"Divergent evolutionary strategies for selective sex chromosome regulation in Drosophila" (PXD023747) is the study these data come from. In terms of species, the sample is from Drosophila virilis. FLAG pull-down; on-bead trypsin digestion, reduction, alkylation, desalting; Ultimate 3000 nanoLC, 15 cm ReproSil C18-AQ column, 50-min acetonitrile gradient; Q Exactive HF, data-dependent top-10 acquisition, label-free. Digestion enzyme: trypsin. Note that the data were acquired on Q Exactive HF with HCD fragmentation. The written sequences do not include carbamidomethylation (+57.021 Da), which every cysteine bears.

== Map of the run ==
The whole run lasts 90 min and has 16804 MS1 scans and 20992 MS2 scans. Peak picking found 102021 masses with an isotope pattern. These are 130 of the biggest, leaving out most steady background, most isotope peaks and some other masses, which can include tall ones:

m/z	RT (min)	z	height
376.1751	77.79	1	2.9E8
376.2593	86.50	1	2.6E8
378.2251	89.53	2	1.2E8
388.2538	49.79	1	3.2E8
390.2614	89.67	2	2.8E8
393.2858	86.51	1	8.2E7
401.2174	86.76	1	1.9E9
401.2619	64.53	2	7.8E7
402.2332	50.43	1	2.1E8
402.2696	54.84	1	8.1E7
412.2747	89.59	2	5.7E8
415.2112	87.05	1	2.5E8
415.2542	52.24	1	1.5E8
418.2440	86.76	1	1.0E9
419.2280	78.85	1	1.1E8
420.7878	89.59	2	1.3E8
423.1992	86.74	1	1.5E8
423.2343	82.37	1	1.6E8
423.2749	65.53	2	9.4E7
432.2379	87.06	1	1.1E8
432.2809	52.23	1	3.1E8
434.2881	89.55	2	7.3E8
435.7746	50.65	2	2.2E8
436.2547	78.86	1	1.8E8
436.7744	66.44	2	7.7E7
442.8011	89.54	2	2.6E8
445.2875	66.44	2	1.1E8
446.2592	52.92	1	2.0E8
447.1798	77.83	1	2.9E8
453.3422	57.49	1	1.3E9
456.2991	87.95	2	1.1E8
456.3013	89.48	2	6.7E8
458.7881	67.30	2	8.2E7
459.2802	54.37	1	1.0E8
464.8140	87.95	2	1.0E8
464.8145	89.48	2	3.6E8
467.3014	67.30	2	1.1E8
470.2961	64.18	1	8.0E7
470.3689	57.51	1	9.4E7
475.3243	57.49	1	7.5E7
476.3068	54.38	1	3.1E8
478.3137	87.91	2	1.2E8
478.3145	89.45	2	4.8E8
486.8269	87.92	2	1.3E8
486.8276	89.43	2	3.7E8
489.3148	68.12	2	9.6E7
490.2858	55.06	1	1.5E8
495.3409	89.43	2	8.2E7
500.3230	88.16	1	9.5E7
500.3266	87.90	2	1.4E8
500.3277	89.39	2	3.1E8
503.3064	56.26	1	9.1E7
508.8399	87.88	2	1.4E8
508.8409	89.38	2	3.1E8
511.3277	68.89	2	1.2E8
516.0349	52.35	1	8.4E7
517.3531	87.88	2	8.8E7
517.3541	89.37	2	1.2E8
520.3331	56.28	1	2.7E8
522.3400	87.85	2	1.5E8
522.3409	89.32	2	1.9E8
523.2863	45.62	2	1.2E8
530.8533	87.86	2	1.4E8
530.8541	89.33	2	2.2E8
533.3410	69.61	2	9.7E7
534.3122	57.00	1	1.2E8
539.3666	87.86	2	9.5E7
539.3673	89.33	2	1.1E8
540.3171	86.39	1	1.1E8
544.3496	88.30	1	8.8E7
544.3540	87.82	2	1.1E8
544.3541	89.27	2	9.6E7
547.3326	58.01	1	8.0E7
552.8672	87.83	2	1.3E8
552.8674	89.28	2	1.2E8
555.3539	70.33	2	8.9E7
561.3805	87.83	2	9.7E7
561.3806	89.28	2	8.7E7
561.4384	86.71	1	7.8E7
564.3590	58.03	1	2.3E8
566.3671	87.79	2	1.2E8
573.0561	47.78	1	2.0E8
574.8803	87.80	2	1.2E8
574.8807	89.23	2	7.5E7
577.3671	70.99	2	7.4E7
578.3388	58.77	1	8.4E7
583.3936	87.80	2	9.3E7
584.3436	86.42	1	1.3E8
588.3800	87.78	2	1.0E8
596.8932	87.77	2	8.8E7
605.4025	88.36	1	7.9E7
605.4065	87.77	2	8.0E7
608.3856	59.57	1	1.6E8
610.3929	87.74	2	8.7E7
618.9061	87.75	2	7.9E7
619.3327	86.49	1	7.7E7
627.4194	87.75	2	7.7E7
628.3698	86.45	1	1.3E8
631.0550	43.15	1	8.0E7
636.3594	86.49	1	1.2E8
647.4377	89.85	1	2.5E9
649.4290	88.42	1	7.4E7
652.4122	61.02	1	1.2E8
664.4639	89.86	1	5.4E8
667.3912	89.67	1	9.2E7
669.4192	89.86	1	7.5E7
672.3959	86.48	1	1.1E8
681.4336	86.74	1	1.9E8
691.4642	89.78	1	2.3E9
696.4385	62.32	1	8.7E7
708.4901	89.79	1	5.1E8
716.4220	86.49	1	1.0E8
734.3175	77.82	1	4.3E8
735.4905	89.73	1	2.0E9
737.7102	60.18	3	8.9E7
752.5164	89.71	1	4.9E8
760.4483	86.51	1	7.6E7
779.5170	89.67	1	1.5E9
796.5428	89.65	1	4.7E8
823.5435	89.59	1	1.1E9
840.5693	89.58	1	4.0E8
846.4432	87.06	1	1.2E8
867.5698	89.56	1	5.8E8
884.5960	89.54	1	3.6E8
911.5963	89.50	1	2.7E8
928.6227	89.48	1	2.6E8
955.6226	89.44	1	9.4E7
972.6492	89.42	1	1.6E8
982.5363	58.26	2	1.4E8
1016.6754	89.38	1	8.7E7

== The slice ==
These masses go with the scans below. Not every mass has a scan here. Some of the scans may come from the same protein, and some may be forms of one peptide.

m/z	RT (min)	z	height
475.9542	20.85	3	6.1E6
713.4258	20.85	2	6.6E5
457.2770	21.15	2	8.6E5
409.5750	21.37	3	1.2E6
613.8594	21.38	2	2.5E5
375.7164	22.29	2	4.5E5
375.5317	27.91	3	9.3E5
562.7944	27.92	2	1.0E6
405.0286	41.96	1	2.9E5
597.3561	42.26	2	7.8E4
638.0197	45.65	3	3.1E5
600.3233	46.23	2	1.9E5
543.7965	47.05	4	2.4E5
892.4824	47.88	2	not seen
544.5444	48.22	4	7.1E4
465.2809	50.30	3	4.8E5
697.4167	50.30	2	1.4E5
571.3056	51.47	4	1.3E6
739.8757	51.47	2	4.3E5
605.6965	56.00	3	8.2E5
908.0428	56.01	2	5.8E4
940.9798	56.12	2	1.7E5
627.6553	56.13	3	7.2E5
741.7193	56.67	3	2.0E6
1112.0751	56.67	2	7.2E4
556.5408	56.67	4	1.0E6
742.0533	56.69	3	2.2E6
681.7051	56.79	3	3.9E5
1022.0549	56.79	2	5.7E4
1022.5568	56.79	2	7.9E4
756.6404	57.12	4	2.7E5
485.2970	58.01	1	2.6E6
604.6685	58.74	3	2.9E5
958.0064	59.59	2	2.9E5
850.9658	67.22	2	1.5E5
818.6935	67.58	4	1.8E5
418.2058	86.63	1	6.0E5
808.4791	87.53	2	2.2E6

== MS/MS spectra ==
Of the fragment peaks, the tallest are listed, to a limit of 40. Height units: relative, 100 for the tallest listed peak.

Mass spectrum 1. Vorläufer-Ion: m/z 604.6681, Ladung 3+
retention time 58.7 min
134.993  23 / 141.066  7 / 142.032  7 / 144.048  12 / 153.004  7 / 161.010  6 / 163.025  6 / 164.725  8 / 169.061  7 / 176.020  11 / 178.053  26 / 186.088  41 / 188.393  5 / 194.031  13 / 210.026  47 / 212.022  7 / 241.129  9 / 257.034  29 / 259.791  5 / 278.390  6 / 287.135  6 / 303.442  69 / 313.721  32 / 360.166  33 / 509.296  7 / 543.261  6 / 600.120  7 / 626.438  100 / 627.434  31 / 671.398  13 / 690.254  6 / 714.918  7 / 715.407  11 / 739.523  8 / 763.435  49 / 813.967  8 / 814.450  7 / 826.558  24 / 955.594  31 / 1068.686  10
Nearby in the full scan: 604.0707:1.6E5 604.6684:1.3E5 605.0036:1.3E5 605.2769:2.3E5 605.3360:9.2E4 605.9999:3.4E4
Top candidate: ANTPSSGELESIPLKIR (prob. 99%)
Source protein: PHD finger protein 12 (Dvir\GJ14859, A0A0Q9W7Q1)
Peak annotations:
m/z 626.438: y(5)
m/z 763.435: y(14)^2+
m/z 186.088: b(2)
m/z 313.721: y(5)^2+
m/z 955.594: y(8)
m/z 826.558: y(7)
m/z 671.398: y(12)^2+
m/z 1068.686: y(9)
m/z 739.523: y(6)
m/z 813.967: y(15)^2+
m/z 169.061: b(2)-NH3
m/z 714.918: y(13)^2+
m/z 509.296: y(14)^3+
m/z 287.135: b(3)

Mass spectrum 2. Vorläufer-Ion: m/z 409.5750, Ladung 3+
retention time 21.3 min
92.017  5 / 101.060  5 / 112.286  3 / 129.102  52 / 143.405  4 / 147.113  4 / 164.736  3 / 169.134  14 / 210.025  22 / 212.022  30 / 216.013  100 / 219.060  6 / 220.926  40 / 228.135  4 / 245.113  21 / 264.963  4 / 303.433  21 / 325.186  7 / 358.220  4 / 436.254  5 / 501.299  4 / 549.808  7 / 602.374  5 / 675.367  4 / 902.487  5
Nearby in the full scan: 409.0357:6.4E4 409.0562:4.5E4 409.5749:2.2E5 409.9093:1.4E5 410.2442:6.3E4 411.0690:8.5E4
Top candidate: KPVQVSSKKPE (prob. 90%)
Source protein: Large ribosomal subunit protein eL28 (Dvir\GJ15527, B4MFW1)
Peak annotations:
m/z 245.113: y(2)
m/z 549.808: y(10)^2+
m/z 436.254: b(4)-NH3
m/z 902.487: y(8)
m/z 501.299: y(4)
m/z 675.367: y(6)

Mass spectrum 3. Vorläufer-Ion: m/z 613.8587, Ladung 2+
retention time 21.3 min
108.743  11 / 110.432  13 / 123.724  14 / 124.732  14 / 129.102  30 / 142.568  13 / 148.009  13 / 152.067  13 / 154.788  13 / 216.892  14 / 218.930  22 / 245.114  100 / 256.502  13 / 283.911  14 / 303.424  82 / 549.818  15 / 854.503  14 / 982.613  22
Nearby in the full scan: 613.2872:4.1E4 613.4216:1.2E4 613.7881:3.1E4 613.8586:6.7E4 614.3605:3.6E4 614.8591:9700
Top candidate: KPVQVSSKKPE (prob. 75%)
Source protein: Large ribosomal subunit protein eL28 (Dvir\GJ15527, B4MFW1), if the peptide is right
Peak annotations:
m/z 245.114: y(2)
m/z 982.613: b(9)
m/z 549.818: y(10)^2+
m/z 854.503: b(8)

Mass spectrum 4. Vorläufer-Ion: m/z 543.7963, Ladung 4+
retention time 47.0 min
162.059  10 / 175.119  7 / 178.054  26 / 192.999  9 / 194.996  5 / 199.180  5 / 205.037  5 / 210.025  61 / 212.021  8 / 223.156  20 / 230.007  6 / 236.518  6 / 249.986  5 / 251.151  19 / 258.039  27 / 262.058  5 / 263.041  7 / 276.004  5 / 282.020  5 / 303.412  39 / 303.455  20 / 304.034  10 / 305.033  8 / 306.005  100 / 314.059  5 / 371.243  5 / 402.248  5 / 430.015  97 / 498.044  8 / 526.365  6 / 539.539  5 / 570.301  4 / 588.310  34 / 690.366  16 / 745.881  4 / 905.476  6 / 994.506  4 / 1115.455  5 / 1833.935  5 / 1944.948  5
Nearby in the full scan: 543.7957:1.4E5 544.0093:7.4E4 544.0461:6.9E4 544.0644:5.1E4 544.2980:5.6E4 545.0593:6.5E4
Top candidate: HLITSLQNHNGQLKGEVQR (prob. 85%)
Source protein: E3 ubiquitin protein ligase (Dvir\GJ13313, B4LH60)
Peak annotations:
m/z 588.310: y(5)
m/z 223.156: a(2)
m/z 251.151: b(2)
m/z 690.366: y(12)^2+
m/z 175.119: y(1)
m/z 539.539: precursor-NH3^4+
m/z 402.248: y(3)
m/z 570.301: y(5)-H2O
m/z 745.881: y(13)-NH3^2+

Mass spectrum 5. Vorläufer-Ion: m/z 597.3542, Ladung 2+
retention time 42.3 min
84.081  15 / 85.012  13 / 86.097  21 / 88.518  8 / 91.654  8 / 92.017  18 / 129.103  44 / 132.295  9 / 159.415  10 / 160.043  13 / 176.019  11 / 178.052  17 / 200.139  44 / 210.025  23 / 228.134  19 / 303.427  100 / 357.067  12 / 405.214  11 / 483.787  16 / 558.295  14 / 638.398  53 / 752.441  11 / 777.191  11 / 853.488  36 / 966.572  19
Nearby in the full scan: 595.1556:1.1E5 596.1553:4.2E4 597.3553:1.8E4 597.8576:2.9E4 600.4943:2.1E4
Top candidate: NLLTGTKYRK (prob. 90%)
Source protein: Large ribosomal subunit protein eL28 (Dvir\GJ15527, B4MFW1)
Peak annotations:
m/z 129.103: y(1)-H2O
m/z 200.139: a(2)
m/z 853.488: y(7)
m/z 86.097: Imm-L/I
m/z 228.134: b(2)
m/z 966.572: y(8)
m/z 483.787: y(8)^2+
m/z 84.081: Imm-K-NH3
m/z 752.441: y(6)

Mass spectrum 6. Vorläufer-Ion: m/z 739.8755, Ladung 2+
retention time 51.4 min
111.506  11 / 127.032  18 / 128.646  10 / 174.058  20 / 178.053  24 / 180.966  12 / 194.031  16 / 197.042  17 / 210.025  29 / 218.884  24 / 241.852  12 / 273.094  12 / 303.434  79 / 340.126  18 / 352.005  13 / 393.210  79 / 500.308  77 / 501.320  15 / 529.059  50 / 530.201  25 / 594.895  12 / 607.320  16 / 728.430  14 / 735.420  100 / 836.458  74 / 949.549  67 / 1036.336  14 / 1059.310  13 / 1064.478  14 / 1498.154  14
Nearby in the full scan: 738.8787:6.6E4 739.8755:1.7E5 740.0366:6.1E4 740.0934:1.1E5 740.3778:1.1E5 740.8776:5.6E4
Top candidate: [Acetyl]-MNNQLTPATYRK (prob. 90%)
Source protein: C2H2-type domain-containing protein (Dvir\GJ13882, B4LHB7)
Peak annotations:
m/z 735.420: y(6)
m/z 836.458: y(7)
m/z 949.549: y(8)
m/z 530.201: b(4)
m/z 174.058: b(1)

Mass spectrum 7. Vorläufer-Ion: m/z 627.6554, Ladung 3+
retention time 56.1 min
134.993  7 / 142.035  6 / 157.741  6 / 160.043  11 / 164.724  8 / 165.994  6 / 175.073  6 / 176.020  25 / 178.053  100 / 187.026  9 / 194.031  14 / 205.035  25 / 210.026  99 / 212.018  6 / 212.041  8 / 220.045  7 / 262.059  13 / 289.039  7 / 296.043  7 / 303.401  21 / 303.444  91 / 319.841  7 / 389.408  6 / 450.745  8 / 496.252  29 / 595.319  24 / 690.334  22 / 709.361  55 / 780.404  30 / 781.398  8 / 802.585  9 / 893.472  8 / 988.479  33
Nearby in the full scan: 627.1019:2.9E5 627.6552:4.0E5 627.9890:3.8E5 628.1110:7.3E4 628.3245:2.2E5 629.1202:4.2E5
Top candidate: KPFSTEPSNLANVSSFR (prob. 90%)
Source protein: Large ribosomal subunit protein eL28 (Dvir\GJ15527, B4MFW1)
Peak annotations:
m/z 709.361: y(6)
m/z 988.479: b(9)
m/z 780.404: y(7)
m/z 496.252: y(4)
m/z 595.319: y(5)
m/z 690.334: b(6)
m/z 893.472: y(8)

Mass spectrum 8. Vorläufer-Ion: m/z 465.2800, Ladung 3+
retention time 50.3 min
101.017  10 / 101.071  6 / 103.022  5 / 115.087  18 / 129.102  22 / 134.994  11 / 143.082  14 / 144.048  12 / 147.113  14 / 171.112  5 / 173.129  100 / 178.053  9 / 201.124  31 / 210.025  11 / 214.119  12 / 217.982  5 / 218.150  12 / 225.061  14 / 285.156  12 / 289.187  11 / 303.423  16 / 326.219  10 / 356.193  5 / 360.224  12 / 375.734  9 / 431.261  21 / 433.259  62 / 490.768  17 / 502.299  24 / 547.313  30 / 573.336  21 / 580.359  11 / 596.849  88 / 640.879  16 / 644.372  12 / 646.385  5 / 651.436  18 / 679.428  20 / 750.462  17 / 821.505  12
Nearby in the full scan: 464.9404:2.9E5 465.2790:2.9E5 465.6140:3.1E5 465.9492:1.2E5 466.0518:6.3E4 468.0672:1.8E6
Top candidate: LGVRPGVAAAAAAAAK (prob. 99%)
Source protein: Chromatin target of PRMT1 protein C-terminal domain-containing protein (Dvir\GJ24596, B4LZQ7)
Peak annotations:
m/z 201.124: y(2)-NH3
m/z 502.299: y(6)
m/z 129.102: y(1)-H2O
m/z 431.261: y(5)
m/z 573.336: y(7)
m/z 679.428: b(7)
m/z 750.462: b(8)
m/z 640.879: y(15)^2+
m/z 147.113: y(1)
m/z 821.505: b(9)
m/z 218.150: y(2)
m/z 214.119: internal AAA
m/z 644.372: y(8)
m/z 285.156: internal AAAA
m/z 360.224: y(4)
m/z 289.187: y(3)
m/z 580.359: b(6)
m/z 375.734: b(8)^2+
m/z 171.112: b(2)

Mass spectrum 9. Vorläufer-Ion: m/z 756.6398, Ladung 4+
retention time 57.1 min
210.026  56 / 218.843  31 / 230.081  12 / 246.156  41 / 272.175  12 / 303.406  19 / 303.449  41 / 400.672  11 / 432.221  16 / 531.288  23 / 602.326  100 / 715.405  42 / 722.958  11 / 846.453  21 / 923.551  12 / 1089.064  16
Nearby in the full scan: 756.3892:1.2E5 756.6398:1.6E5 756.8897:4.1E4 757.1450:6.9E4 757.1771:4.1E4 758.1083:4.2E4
Top candidate: ILASEAERQEHINKASGEAAAMIAVADAR as its M+1 isotope (prob. 55%)
Source protein: Band 7 domain-containing protein (Dvir\GJ21888, B4LP02), if the peptide is right
Peak annotations:
m/z 602.326: y(6)
m/z 715.405: y(7)
m/z 246.156: y(2)
m/z 531.288: y(5)
m/z 846.453: y(8)
m/z 432.221: y(4)

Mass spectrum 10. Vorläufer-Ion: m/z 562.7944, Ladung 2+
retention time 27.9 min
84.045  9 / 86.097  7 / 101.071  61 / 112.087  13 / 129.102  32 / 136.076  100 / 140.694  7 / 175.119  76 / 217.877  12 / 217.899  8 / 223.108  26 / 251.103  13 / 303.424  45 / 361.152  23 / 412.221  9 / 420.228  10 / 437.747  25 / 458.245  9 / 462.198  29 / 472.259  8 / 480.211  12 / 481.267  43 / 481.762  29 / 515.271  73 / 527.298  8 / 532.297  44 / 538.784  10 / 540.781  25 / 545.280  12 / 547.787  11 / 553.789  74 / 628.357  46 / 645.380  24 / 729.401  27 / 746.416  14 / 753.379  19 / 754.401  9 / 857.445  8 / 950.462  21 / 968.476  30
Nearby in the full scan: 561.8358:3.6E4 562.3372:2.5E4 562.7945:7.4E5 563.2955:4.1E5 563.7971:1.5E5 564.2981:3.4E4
Top candidate: YSQTIGGSRR (prob. 99%)
Source protein: Ribosomal protein L15 (Rpl15, Q0ZIV1)
Peak annotations:
m/z 136.076: Imm-Y
m/z 175.119: y(1)
m/z 553.789: precursor-H2O^2+
m/z 515.271: y(5)-NH3
m/z 101.071: Imm-Q
m/z 628.357: y(6)-NH3
m/z 532.297: y(5)
m/z 481.267: y(9)^2+
m/z 462.198: b(4)-H2O
m/z 729.401: y(7)-NH3
m/z 223.108: a(2)
m/z 437.747: y(8)^2+
m/z 645.380: y(6)
m/z 361.152: b(3)-H2O
m/z 950.462: b(9)
m/z 746.416: y(7)
m/z 251.103: b(2)
m/z 112.087: Imm-R-NH3
m/z 480.211: b(4)
m/z 84.045: Imm-Q-NH3
m/z 458.245: y(4)-NH3
m/z 857.445: y(8)-NH3
m/z 472.259: y(9)-H2O^2+
m/z 86.097: Imm-L/I

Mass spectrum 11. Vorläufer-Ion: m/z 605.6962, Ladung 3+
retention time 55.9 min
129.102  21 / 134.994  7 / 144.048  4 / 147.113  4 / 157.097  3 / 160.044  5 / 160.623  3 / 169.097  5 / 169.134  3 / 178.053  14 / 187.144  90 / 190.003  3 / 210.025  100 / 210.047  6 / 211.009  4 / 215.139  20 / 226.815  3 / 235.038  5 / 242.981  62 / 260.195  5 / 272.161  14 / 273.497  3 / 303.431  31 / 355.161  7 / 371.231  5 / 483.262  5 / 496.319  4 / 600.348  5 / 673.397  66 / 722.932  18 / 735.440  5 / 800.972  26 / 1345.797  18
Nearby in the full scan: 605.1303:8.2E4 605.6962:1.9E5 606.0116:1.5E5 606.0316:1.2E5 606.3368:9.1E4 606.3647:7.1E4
Top candidate: TLGVVPAADKKGFTAVLK (prob. 90%)
Source protein: Large ribosomal subunit protein eL28 (Dvir\GJ15527, B4MFW1)
Peak annotations:
m/z 187.144: a(2)
m/z 673.397: y(13)^2+
m/z 800.972: y(16)^2+
m/z 129.102: y(1)-H2O
m/z 215.139: b(2)
m/z 722.932: y(14)^2+
m/z 1345.797: y(13)
m/z 272.161: b(3)
m/z 355.161: internal PAAD
m/z 371.231: b(4)
m/z 735.440: y(7)
m/z 260.195: y(2)
m/z 169.097: internal PA
m/z 496.319: y(9)^2+
m/z 147.113: y(1)
m/z 157.097: internal GV

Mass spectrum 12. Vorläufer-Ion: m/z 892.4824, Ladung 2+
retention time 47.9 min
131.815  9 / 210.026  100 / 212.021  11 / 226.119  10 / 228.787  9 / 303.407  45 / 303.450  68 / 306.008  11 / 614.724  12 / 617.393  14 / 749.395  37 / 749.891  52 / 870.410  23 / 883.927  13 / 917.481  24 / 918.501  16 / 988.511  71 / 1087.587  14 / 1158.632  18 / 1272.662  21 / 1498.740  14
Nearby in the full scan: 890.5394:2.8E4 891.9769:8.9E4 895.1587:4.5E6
Top candidate: LATPQGGAVAGTQTQVQR as its M+1 isotope (prob. 90%)
Source protein: C2H2-type domain-containing protein (Dvir\GJ13882, B4LHB7)
Peak annotations:
m/z 988.511: y(9)
m/z 749.891: y(15)^2+ iso1
m/z 749.395: y(15)^2+
m/z 917.481: y(8)
m/z 1272.662: y(13)
m/z 1158.632: y(11)
m/z 1087.587: y(10)

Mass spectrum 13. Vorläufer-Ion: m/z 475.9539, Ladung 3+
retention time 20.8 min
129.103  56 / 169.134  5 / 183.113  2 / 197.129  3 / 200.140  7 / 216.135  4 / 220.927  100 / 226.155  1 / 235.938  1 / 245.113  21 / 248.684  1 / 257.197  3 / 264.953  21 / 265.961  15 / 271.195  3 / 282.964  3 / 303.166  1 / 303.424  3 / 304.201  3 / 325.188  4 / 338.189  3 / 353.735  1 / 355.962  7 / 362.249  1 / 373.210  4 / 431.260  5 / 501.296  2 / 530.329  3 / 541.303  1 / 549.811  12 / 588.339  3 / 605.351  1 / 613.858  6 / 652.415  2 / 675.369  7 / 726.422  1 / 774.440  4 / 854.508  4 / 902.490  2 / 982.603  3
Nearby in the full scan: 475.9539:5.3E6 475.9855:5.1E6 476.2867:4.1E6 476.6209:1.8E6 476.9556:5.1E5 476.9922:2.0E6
Compared with scan 2, this peptide measures about 199.14 Da heavier. Recurring here: scan 2's y(2), y(4), y(6), y(8) and y(10)^2+.
Top candidate: AKKPVQVSSKKPE (prob. 99%)
Source protein: Large ribosomal subunit protein eL28 (Dvir\GJ15527, B4MFW1)
Peak annotations:
m/z 245.113: y(2)
m/z 549.811: y(10)^2+
m/z 675.369: y(6)
m/z 200.140: b(2)
m/z 613.858: y(11)^2+
m/z 431.260: internal SSKK
m/z 325.188: internal PVQ
m/z 373.210: y(3)
m/z 774.440: y(7)
m/z 338.189: y(6)^2+
m/z 588.339: y(5)
m/z 652.415: b(6)
m/z 183.113: b(2)-NH3
m/z 501.296: y(4)
m/z 902.490: y(8)
m/z 605.351: y(11)-NH3^2+
m/z 303.166: internal SSK
m/z 541.303: y(10)-NH3^2+

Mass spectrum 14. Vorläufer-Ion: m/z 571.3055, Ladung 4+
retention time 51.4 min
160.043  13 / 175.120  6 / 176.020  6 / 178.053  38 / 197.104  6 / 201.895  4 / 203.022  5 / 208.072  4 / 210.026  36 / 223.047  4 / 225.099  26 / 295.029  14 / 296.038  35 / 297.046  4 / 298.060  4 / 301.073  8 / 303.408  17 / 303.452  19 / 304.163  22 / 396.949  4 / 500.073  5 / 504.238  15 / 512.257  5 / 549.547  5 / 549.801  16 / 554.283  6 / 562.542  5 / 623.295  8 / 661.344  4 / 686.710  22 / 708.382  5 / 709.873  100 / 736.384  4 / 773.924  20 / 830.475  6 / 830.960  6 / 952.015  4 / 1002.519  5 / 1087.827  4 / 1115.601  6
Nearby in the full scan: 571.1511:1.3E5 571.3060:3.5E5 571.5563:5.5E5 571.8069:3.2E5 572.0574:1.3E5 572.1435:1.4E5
Top candidate: SHGVNQLKPYRGLQSIAEER (prob. 90%)
Source protein: Ribosomal protein L15 (Rpl15, Q0ZIV1)
Peak annotations:
m/z 709.873: y(12)^2+
m/z 225.099: b(2)
m/z 686.710: y(18)^3+
m/z 304.163: y(2)
m/z 773.924: y(13)^2+
m/z 504.238: y(4)
m/z 623.295: b(6)
m/z 830.475: y(14)^2+
m/z 175.120: y(1)
m/z 554.283: b(10)-NH3^2+
m/z 197.104: a(2)
m/z 1002.519: y(9)
m/z 549.547: y(19)^4+
m/z 708.382: a(7)
m/z 661.344: y(11)^2+
m/z 736.384: b(7)

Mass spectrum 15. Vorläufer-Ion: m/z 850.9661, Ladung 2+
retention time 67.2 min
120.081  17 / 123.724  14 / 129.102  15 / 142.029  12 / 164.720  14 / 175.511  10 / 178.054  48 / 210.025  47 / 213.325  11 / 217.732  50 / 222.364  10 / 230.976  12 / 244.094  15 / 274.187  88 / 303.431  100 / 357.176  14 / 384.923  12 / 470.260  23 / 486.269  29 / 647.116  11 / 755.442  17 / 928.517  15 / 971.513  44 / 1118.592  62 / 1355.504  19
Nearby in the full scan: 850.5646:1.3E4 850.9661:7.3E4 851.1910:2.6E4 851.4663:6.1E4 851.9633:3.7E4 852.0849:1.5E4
Top candidate: LINEIFSEAVVPDVR (prob. 90%)
Source protein: HMG box domain-containing protein (Dvir\GJ14880, B4MEU0)
Peak annotations:
m/z 274.187: y(2)
m/z 1118.592: y(10)
m/z 971.513: y(9)
m/z 486.269: y(4)
m/z 470.260: b(4)
m/z 755.442: y(7)
m/z 120.081: Imm-F
m/z 357.176: internal INE

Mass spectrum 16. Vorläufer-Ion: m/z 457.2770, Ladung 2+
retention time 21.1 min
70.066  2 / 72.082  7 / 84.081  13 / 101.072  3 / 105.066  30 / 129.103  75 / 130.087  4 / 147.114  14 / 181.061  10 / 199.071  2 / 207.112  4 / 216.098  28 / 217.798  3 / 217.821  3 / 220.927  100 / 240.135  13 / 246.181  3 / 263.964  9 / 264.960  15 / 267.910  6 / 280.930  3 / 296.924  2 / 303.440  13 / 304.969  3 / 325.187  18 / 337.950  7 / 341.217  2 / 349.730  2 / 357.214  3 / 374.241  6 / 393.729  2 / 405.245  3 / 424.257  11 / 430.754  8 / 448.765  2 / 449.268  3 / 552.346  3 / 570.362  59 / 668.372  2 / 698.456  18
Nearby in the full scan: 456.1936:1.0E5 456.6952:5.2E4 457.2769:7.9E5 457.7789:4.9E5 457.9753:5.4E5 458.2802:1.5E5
Top candidate: SQKPVQVK (prob. 99%)
Source protein: Large ribosomal subunit protein eL28 (Dvir\GJ15527, B4MFW1)
Peak annotations:
m/z 129.103: y(1)-H2O
m/z 570.362: y(5)
m/z 216.098: b(2)
m/z 698.456: y(6)
m/z 325.187: internal PVQ
m/z 147.114: y(1)
m/z 84.081: Imm-K-NH3
m/z 424.257: internal PVQV
m/z 72.082: Imm-V
m/z 374.241: y(3)
m/z 130.087: y(1)-NH3
m/z 246.181: y(2)
m/z 357.214: y(3)-NH3
m/z 101.072: Imm-Q
m/z 405.245: y(7)-NH3^2+
m/z 341.217: y(6)-NH3^2+
m/z 668.372: b(6)
m/z 199.071: b(2)-NH3
m/z 70.066: Imm-P
m/z 349.730: y(6)^2+
m/z 448.765: precursor-NH3^2+

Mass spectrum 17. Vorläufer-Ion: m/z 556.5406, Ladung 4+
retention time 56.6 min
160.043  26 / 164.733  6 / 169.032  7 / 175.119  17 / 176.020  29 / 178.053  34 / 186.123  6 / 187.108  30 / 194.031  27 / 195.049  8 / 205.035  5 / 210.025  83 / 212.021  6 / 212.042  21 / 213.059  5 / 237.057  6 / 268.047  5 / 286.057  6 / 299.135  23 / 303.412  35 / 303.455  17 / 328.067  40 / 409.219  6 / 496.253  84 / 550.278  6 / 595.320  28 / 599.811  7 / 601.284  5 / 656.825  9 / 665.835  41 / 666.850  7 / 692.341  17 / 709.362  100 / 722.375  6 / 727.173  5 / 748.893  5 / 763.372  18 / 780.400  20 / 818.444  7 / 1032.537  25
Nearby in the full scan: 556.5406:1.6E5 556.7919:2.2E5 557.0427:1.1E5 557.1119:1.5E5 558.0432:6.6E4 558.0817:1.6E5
Against scan 7, this peptide measures about 342.19 Da heavier. Shared peaks include that scan's y(4), y(5), y(6) and y(7). Moved by the same mass: scan 7's b(6) to 1032.537 (b(9) here).
Top candidate: DVKKPFSTEPSNLANVSSFR (prob. 90%)
Source protein: Large ribosomal subunit protein eL28 (Dvir\GJ15527, B4MFW1)
Peak annotations:
m/z 709.362: y(6)
m/z 496.253: y(4)
m/z 665.835: b(12)^2+
m/z 187.108: a(2)
m/z 595.320: y(5)
m/z 1032.537: b(9)
m/z 299.135: internal PSN
m/z 780.400: y(7)
m/z 763.372: y(7)-NH3
m/z 692.341: y(6)-NH3
m/z 175.119: y(1)
m/z 656.825: b(12)-H2O^2+
m/z 599.811: b(11)-H2O^2+
m/z 409.219: y(3)
m/z 722.375: b(13)^2+
m/z 748.893: b(14)-H2O^2+

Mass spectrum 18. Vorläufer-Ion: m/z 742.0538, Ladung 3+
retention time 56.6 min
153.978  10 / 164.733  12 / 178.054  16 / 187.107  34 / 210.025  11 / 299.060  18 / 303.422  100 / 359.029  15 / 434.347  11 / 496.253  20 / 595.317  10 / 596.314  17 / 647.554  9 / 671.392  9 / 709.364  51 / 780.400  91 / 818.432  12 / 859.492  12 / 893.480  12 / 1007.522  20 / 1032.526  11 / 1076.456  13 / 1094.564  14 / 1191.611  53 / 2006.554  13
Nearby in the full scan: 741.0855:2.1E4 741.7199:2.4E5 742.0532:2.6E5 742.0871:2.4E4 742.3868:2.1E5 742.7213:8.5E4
Top candidate: DVKKPFSTEPSNLANVSSFR as its M+1 isotope (prob. 90%)
Source protein: Large ribosomal subunit protein eL28 (Dvir\GJ15527, B4MFW1)
Peak annotations:
m/z 780.400: y(7)
m/z 1191.611: y(11)
m/z 709.364: y(6)
m/z 187.107: a(2)
m/z 496.253: y(4)
m/z 1007.522: y(9)
m/z 596.314: y(11)^2+
m/z 1094.564: y(10)
m/z 893.480: y(8)
m/z 1032.526: b(9)
m/z 595.317: y(5)

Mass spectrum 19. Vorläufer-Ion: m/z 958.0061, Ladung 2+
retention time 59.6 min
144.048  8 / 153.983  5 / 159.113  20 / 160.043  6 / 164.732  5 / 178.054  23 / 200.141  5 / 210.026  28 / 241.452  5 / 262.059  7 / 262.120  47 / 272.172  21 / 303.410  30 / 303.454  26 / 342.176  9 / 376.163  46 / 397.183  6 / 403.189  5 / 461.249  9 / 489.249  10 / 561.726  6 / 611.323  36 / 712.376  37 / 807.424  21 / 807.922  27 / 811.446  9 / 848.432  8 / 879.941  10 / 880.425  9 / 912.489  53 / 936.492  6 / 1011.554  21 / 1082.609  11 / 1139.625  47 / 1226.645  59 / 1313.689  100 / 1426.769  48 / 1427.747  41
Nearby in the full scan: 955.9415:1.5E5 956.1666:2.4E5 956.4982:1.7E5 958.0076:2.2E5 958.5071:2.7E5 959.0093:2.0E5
Top candidate: FNNLLSSGAVTVTGPGQPR (prob. 99%)
Source protein: C2H2-type domain-containing protein (Dvir\GJ13882, B4LHB7)
Peak annotations:
m/z 1313.689: y(14)
m/z 1226.645: y(13)
m/z 912.489: y(9)
m/z 1426.769: y(15)
m/z 1139.625: y(12)
m/z 262.120: b(2)
m/z 376.163: b(3)
m/z 712.376: y(7)
m/z 611.323: y(6)
m/z 1011.554: y(10)
m/z 272.172: y(2)
m/z 1082.609: y(11)
m/z 489.249: b(4)
m/z 461.249: a(4)
m/z 811.446: y(8)
m/z 342.176: internal NNL

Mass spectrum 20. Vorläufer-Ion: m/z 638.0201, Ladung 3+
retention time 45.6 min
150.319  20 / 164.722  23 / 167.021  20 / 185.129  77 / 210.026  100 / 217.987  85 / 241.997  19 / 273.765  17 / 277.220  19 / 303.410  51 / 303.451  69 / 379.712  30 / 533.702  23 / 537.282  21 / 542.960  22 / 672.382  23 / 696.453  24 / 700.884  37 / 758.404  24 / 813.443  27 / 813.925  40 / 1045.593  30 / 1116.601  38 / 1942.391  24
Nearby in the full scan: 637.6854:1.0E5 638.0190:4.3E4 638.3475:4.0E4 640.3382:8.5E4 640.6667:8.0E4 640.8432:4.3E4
Top candidate: LATPQGGAVAGTQTQVQRK as its M+1 isotope (prob. 90%)
Source protein: C2H2-type domain-containing protein (Dvir\GJ13882, B4LHB7)
Peak annotations:
m/z 185.129: b(2)
m/z 1116.601: y(10)
m/z 700.884: y(14)^2+
m/z 1045.593: y(9)
m/z 813.443: y(16)^2+
m/z 672.382: y(13)^2+

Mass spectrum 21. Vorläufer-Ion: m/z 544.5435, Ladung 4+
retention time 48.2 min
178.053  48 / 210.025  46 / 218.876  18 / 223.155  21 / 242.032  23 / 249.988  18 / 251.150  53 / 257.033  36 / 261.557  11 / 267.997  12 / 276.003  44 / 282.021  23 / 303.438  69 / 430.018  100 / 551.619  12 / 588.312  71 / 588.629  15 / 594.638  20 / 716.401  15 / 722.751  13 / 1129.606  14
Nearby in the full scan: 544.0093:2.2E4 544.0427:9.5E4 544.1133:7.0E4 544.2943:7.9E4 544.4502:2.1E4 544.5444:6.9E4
Top candidate: HLITSLQNHN[Deamidated]GQLKGEVQR as its M+2 isotope (prob. 55%)
Source protein: E3 ubiquitin protein ligase (Dvir\GJ13313, B4LH60), if the peptide is right
Peak annotations:
m/z 588.312: y(5)
m/z 251.150: b(2)
m/z 223.155: a(2)
m/z 716.401: y(6)
m/z 1129.606: y(10)

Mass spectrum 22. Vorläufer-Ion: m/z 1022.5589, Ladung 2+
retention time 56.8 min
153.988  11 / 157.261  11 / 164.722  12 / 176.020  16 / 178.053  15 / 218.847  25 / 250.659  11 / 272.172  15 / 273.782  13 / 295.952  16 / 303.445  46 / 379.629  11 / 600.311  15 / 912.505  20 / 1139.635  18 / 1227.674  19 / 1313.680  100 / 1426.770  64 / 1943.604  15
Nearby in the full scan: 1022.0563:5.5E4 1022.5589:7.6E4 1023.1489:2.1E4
Top candidate: KFNNLLSSGAVTVTGPGQPR as its M+1 isotope (prob. 90%)
Source protein: C2H2-type domain-containing protein (Dvir\GJ13882, B4LHB7)
Peak annotations:
m/z 1313.680: y(14)
m/z 1426.770: y(15)
m/z 912.505: y(9)
m/z 1139.635: y(12)
m/z 600.311: b(5)-NH3
m/z 272.172: y(2)

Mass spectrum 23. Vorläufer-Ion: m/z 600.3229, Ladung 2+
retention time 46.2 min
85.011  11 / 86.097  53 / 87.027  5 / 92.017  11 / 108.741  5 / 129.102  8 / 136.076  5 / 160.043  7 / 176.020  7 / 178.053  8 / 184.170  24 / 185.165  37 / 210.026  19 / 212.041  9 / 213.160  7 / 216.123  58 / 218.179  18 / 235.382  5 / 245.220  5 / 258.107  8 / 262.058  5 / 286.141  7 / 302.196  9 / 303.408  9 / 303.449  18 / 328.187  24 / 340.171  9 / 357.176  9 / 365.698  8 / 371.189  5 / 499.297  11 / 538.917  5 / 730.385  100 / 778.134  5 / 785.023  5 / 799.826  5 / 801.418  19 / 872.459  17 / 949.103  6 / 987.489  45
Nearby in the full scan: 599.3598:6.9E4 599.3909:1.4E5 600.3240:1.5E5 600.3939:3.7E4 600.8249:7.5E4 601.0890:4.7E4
Top candidate: IVDAAPSVANSR (prob. 90%)
Source protein: Chromatin target of PRMT1 protein C-terminal domain-containing protein (Dvir\GJ24596, B4LZQ7)
Peak annotations:
m/z 730.385: y(7)
m/z 86.097: Imm-L/I
m/z 987.489: y(10)
m/z 185.165: a(2)
m/z 328.187: b(3)
m/z 801.418: y(8)
m/z 872.459: y(9)
m/z 357.176: internal VDAA
m/z 365.698: y(7)^2+
m/z 258.107: internal DAA
m/z 213.160: b(2)
m/z 286.141: internal VDA

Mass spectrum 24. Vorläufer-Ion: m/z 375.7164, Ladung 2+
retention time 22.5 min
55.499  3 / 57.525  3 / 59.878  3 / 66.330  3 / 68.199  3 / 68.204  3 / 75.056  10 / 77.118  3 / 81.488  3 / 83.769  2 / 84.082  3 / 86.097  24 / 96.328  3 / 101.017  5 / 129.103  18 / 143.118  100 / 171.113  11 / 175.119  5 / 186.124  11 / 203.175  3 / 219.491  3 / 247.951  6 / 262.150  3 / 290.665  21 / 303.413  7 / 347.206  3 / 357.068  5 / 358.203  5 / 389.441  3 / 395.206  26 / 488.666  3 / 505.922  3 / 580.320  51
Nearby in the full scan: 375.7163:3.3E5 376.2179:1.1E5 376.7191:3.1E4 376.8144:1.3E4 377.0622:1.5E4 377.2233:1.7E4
Top candidate: GIGKGYR (prob. 80%)
Source protein: Ribosomal protein L15 (Rpl15, Q0ZIV1), if the peptide is right
Peak annotations:
m/z 143.118: a(2)
m/z 580.320: y(5)
m/z 395.206: y(3)
m/z 86.097: Imm-L/I
m/z 290.665: y(5)^2+
m/z 186.124: internal GK
m/z 171.113: b(2)
m/z 175.119: y(1)
m/z 84.082: Imm-K-NH3
m/z 347.206: y(6)^2+
m/z 262.150: y(4)^2+

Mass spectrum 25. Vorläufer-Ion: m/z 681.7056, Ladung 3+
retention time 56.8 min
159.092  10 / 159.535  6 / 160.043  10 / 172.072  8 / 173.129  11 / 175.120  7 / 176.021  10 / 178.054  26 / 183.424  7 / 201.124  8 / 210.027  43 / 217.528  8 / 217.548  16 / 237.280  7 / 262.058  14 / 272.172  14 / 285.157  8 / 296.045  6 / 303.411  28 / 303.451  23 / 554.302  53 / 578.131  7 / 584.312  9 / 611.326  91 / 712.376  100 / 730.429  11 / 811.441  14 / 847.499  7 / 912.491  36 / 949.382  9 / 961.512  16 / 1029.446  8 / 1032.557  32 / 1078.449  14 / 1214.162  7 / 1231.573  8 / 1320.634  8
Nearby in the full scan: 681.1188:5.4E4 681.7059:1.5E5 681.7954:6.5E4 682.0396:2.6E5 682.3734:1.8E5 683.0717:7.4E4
Relative to scan 19, this peptide measures about 128.10 Da heavier. Recurring here: scan 19's y(2), y(6), y(7), y(8) and y(9).
Top candidate: KFNNLLSSGAVTVTGPGQPR (prob. 99%)
Source protein: C2H2-type domain-containing protein (Dvir\GJ13882, B4LHB7)
Peak annotations:
m/z 712.376: y(7)
m/z 611.326: y(6)
m/z 554.302: y(5)
m/z 912.491: y(9)
m/z 1032.557: b(10)
m/z 961.512: b(9)
m/z 811.441: y(8)
m/z 272.172: y(2)
m/z 173.129: internal LS-CO
m/z 730.429: b(6)
m/z 201.124: internal LS
m/z 175.120: y(1)

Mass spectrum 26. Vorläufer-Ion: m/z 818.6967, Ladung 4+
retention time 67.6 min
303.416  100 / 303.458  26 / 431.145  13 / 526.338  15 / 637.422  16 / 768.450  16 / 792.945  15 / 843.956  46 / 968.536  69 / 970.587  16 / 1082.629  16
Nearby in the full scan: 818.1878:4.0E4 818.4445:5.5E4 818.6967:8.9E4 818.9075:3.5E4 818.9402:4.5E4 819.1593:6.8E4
Top candidate: LLREEKTVLEDQMTTATTQIEAMHIVLR as its M+2 isotope (prob. 55%)
Source protein: E3 ubiquitin protein ligase (Dvir\GJ13313, B4LH60), if the peptide is right
Peak annotations:
m/z 968.536: y(8)
m/z 843.956: b(14)^2+
m/z 768.450: y(6)
m/z 637.422: y(5)

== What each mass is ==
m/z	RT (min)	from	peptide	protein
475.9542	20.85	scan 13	AKKPVQVSSKKPE	Large ribosomal subunit protein eL28 (B4MFW1)
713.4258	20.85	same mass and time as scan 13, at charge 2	AKKPVQVSSKKPE	Large ribosomal subunit protein eL28 (B4MFW1)
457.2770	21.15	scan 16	SQKPVQVK	Large ribosomal subunit protein eL28 (B4MFW1)
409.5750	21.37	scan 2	KPVQVSSKKPE	Large ribosomal subunit protein eL28 (B4MFW1)
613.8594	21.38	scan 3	KPVQVSSKKPE (uncertain)	Large ribosomal subunit protein eL28 (B4MFW1), if the peptide is right
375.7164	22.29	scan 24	GIGKGYR (uncertain)	Rpl15, if the peptide is right
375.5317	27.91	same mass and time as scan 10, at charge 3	YSQTIGGSRR	Rpl15
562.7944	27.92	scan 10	YSQTIGGSRR	Rpl15
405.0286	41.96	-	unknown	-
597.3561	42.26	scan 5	NLLTGTKYRK	Large ribosomal subunit protein eL28 (B4MFW1)
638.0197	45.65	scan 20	LATPQGGAVAGTQTQVQRK as its M+1 isotope	C2H2-type domain-containing protein (B4LHB7)
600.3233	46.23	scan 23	IVDAAPSVANSR	Chromatin target of PRMT1 protein C-terminal domain-containing protein (B4LZQ7)
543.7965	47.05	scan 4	HLITSLQNHNGQLKGEVQR	E3 ubiquitin protein ligase (B4LH60)
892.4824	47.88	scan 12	LATPQGGAVAGTQTQVQR as its M+1 isotope	C2H2-type domain-containing protein (B4LHB7)
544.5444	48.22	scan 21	HLITSLQNHN[Deamidated]GQLKGEVQR as its M+2 isotope (uncertain)	E3 ubiquitin protein ligase (B4LH60), if the peptide is right
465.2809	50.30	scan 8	LGVRPGVAAAAAAAAK	Chromatin target of PRMT1 protein C-terminal domain-containing protein (B4LZQ7)
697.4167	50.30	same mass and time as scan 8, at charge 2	LGVRPGVAAAAAAAAK	Chromatin target of PRMT1 protein C-terminal domain-containing protein (B4LZQ7)
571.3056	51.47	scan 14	SHGVNQLKPYRGLQSIAEER	Rpl15
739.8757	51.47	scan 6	[Acetyl]-MNNQLTPATYRK	C2H2-type domain-containing protein (B4LHB7)
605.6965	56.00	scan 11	TLGVVPAADKKGFTAVLK	Large ribosomal subunit protein eL28 (B4MFW1)
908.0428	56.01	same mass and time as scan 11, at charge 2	TLGVVPAADKKGFTAVLK	Large ribosomal subunit protein eL28 (B4MFW1)
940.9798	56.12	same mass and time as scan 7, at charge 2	KPFSTEPSNLANVSSFR	Large ribosomal subunit protein eL28 (B4MFW1)
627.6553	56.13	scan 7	KPFSTEPSNLANVSSFR	Large ribosomal subunit protein eL28 (B4MFW1)
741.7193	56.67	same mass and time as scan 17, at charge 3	DVKKPFSTEPSNLANVSSFR	Large ribosomal subunit protein eL28 (B4MFW1)
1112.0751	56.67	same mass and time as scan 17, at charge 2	DVKKPFSTEPSNLANVSSFR	Large ribosomal subunit protein eL28 (B4MFW1)
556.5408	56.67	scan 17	DVKKPFSTEPSNLANVSSFR	Large ribosomal subunit protein eL28 (B4MFW1)
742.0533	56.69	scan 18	DVKKPFSTEPSNLANVSSFR as its M+1 isotope	Large ribosomal subunit protein eL28 (B4MFW1)
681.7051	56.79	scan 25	KFNNLLSSGAVTVTGPGQPR	C2H2-type domain-containing protein (B4LHB7)
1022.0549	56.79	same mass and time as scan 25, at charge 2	KFNNLLSSGAVTVTGPGQPR	C2H2-type domain-containing protein (B4LHB7)
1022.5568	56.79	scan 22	KFNNLLSSGAVTVTGPGQPR as its M+1 isotope	C2H2-type domain-containing protein (B4LHB7)
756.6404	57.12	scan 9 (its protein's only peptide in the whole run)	ILASEAERQEHINKASGEAAAMIAVADAR as its M+1 isotope (uncertain)	Band 7 domain-containing protein (B4LP02), if the peptide is right (rests on one peptide)
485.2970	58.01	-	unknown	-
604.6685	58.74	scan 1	ANTPSSGELESIPLKIR	PHD finger protein 12 (A0A0Q9W7Q1)
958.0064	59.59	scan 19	FNNLLSSGAVTVTGPGQPR	C2H2-type domain-containing protein (B4LHB7)
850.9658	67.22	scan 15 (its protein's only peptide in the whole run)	LINEIFSEAVVPDVR	HMG box domain-containing protein (B4MEU0) (rests on one peptide)
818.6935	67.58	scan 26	LLREEKTVLEDQMTTATTQIEAMHIVLR as its M+2 isotope (uncertain)	E3 ubiquitin protein ligase (B4LH60), if the peptide is right
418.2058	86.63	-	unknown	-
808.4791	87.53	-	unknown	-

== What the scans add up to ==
- Scans 2, 5, 7, 11, 13, 16, 17 and 18: 7 peptides of Large ribosomal subunit protein eL28 (Dvir\GJ15527, B4MFW1). These scans cover residues 24-43, 52-69, 99-108 and 124-144 of its 144 residues. Scan 3 may belong here too.
- Scans 6, 12, 19, 20, 22 and 25: 5 peptides of C2H2-type domain-containing protein (Dvir\GJ13882, B4LHB7). These scans cover residues 1-31 and 212-230 of its 985 residues.
- Scans 8 and 23: 2 peptides of Chromatin target of PRMT1 protein C-terminal domain-containing protein (Dvir\GJ24596, B4LZQ7). These scans cover residues 40-51 and 245-260 of its 457 residues.
- Scans 10 and 14: 2 peptides of Ribosomal protein L15 (Rpl15, Q0ZIV1). These scans cover residues 86-105 and 180-189 of its 204 residues. Scan 24 may belong here too.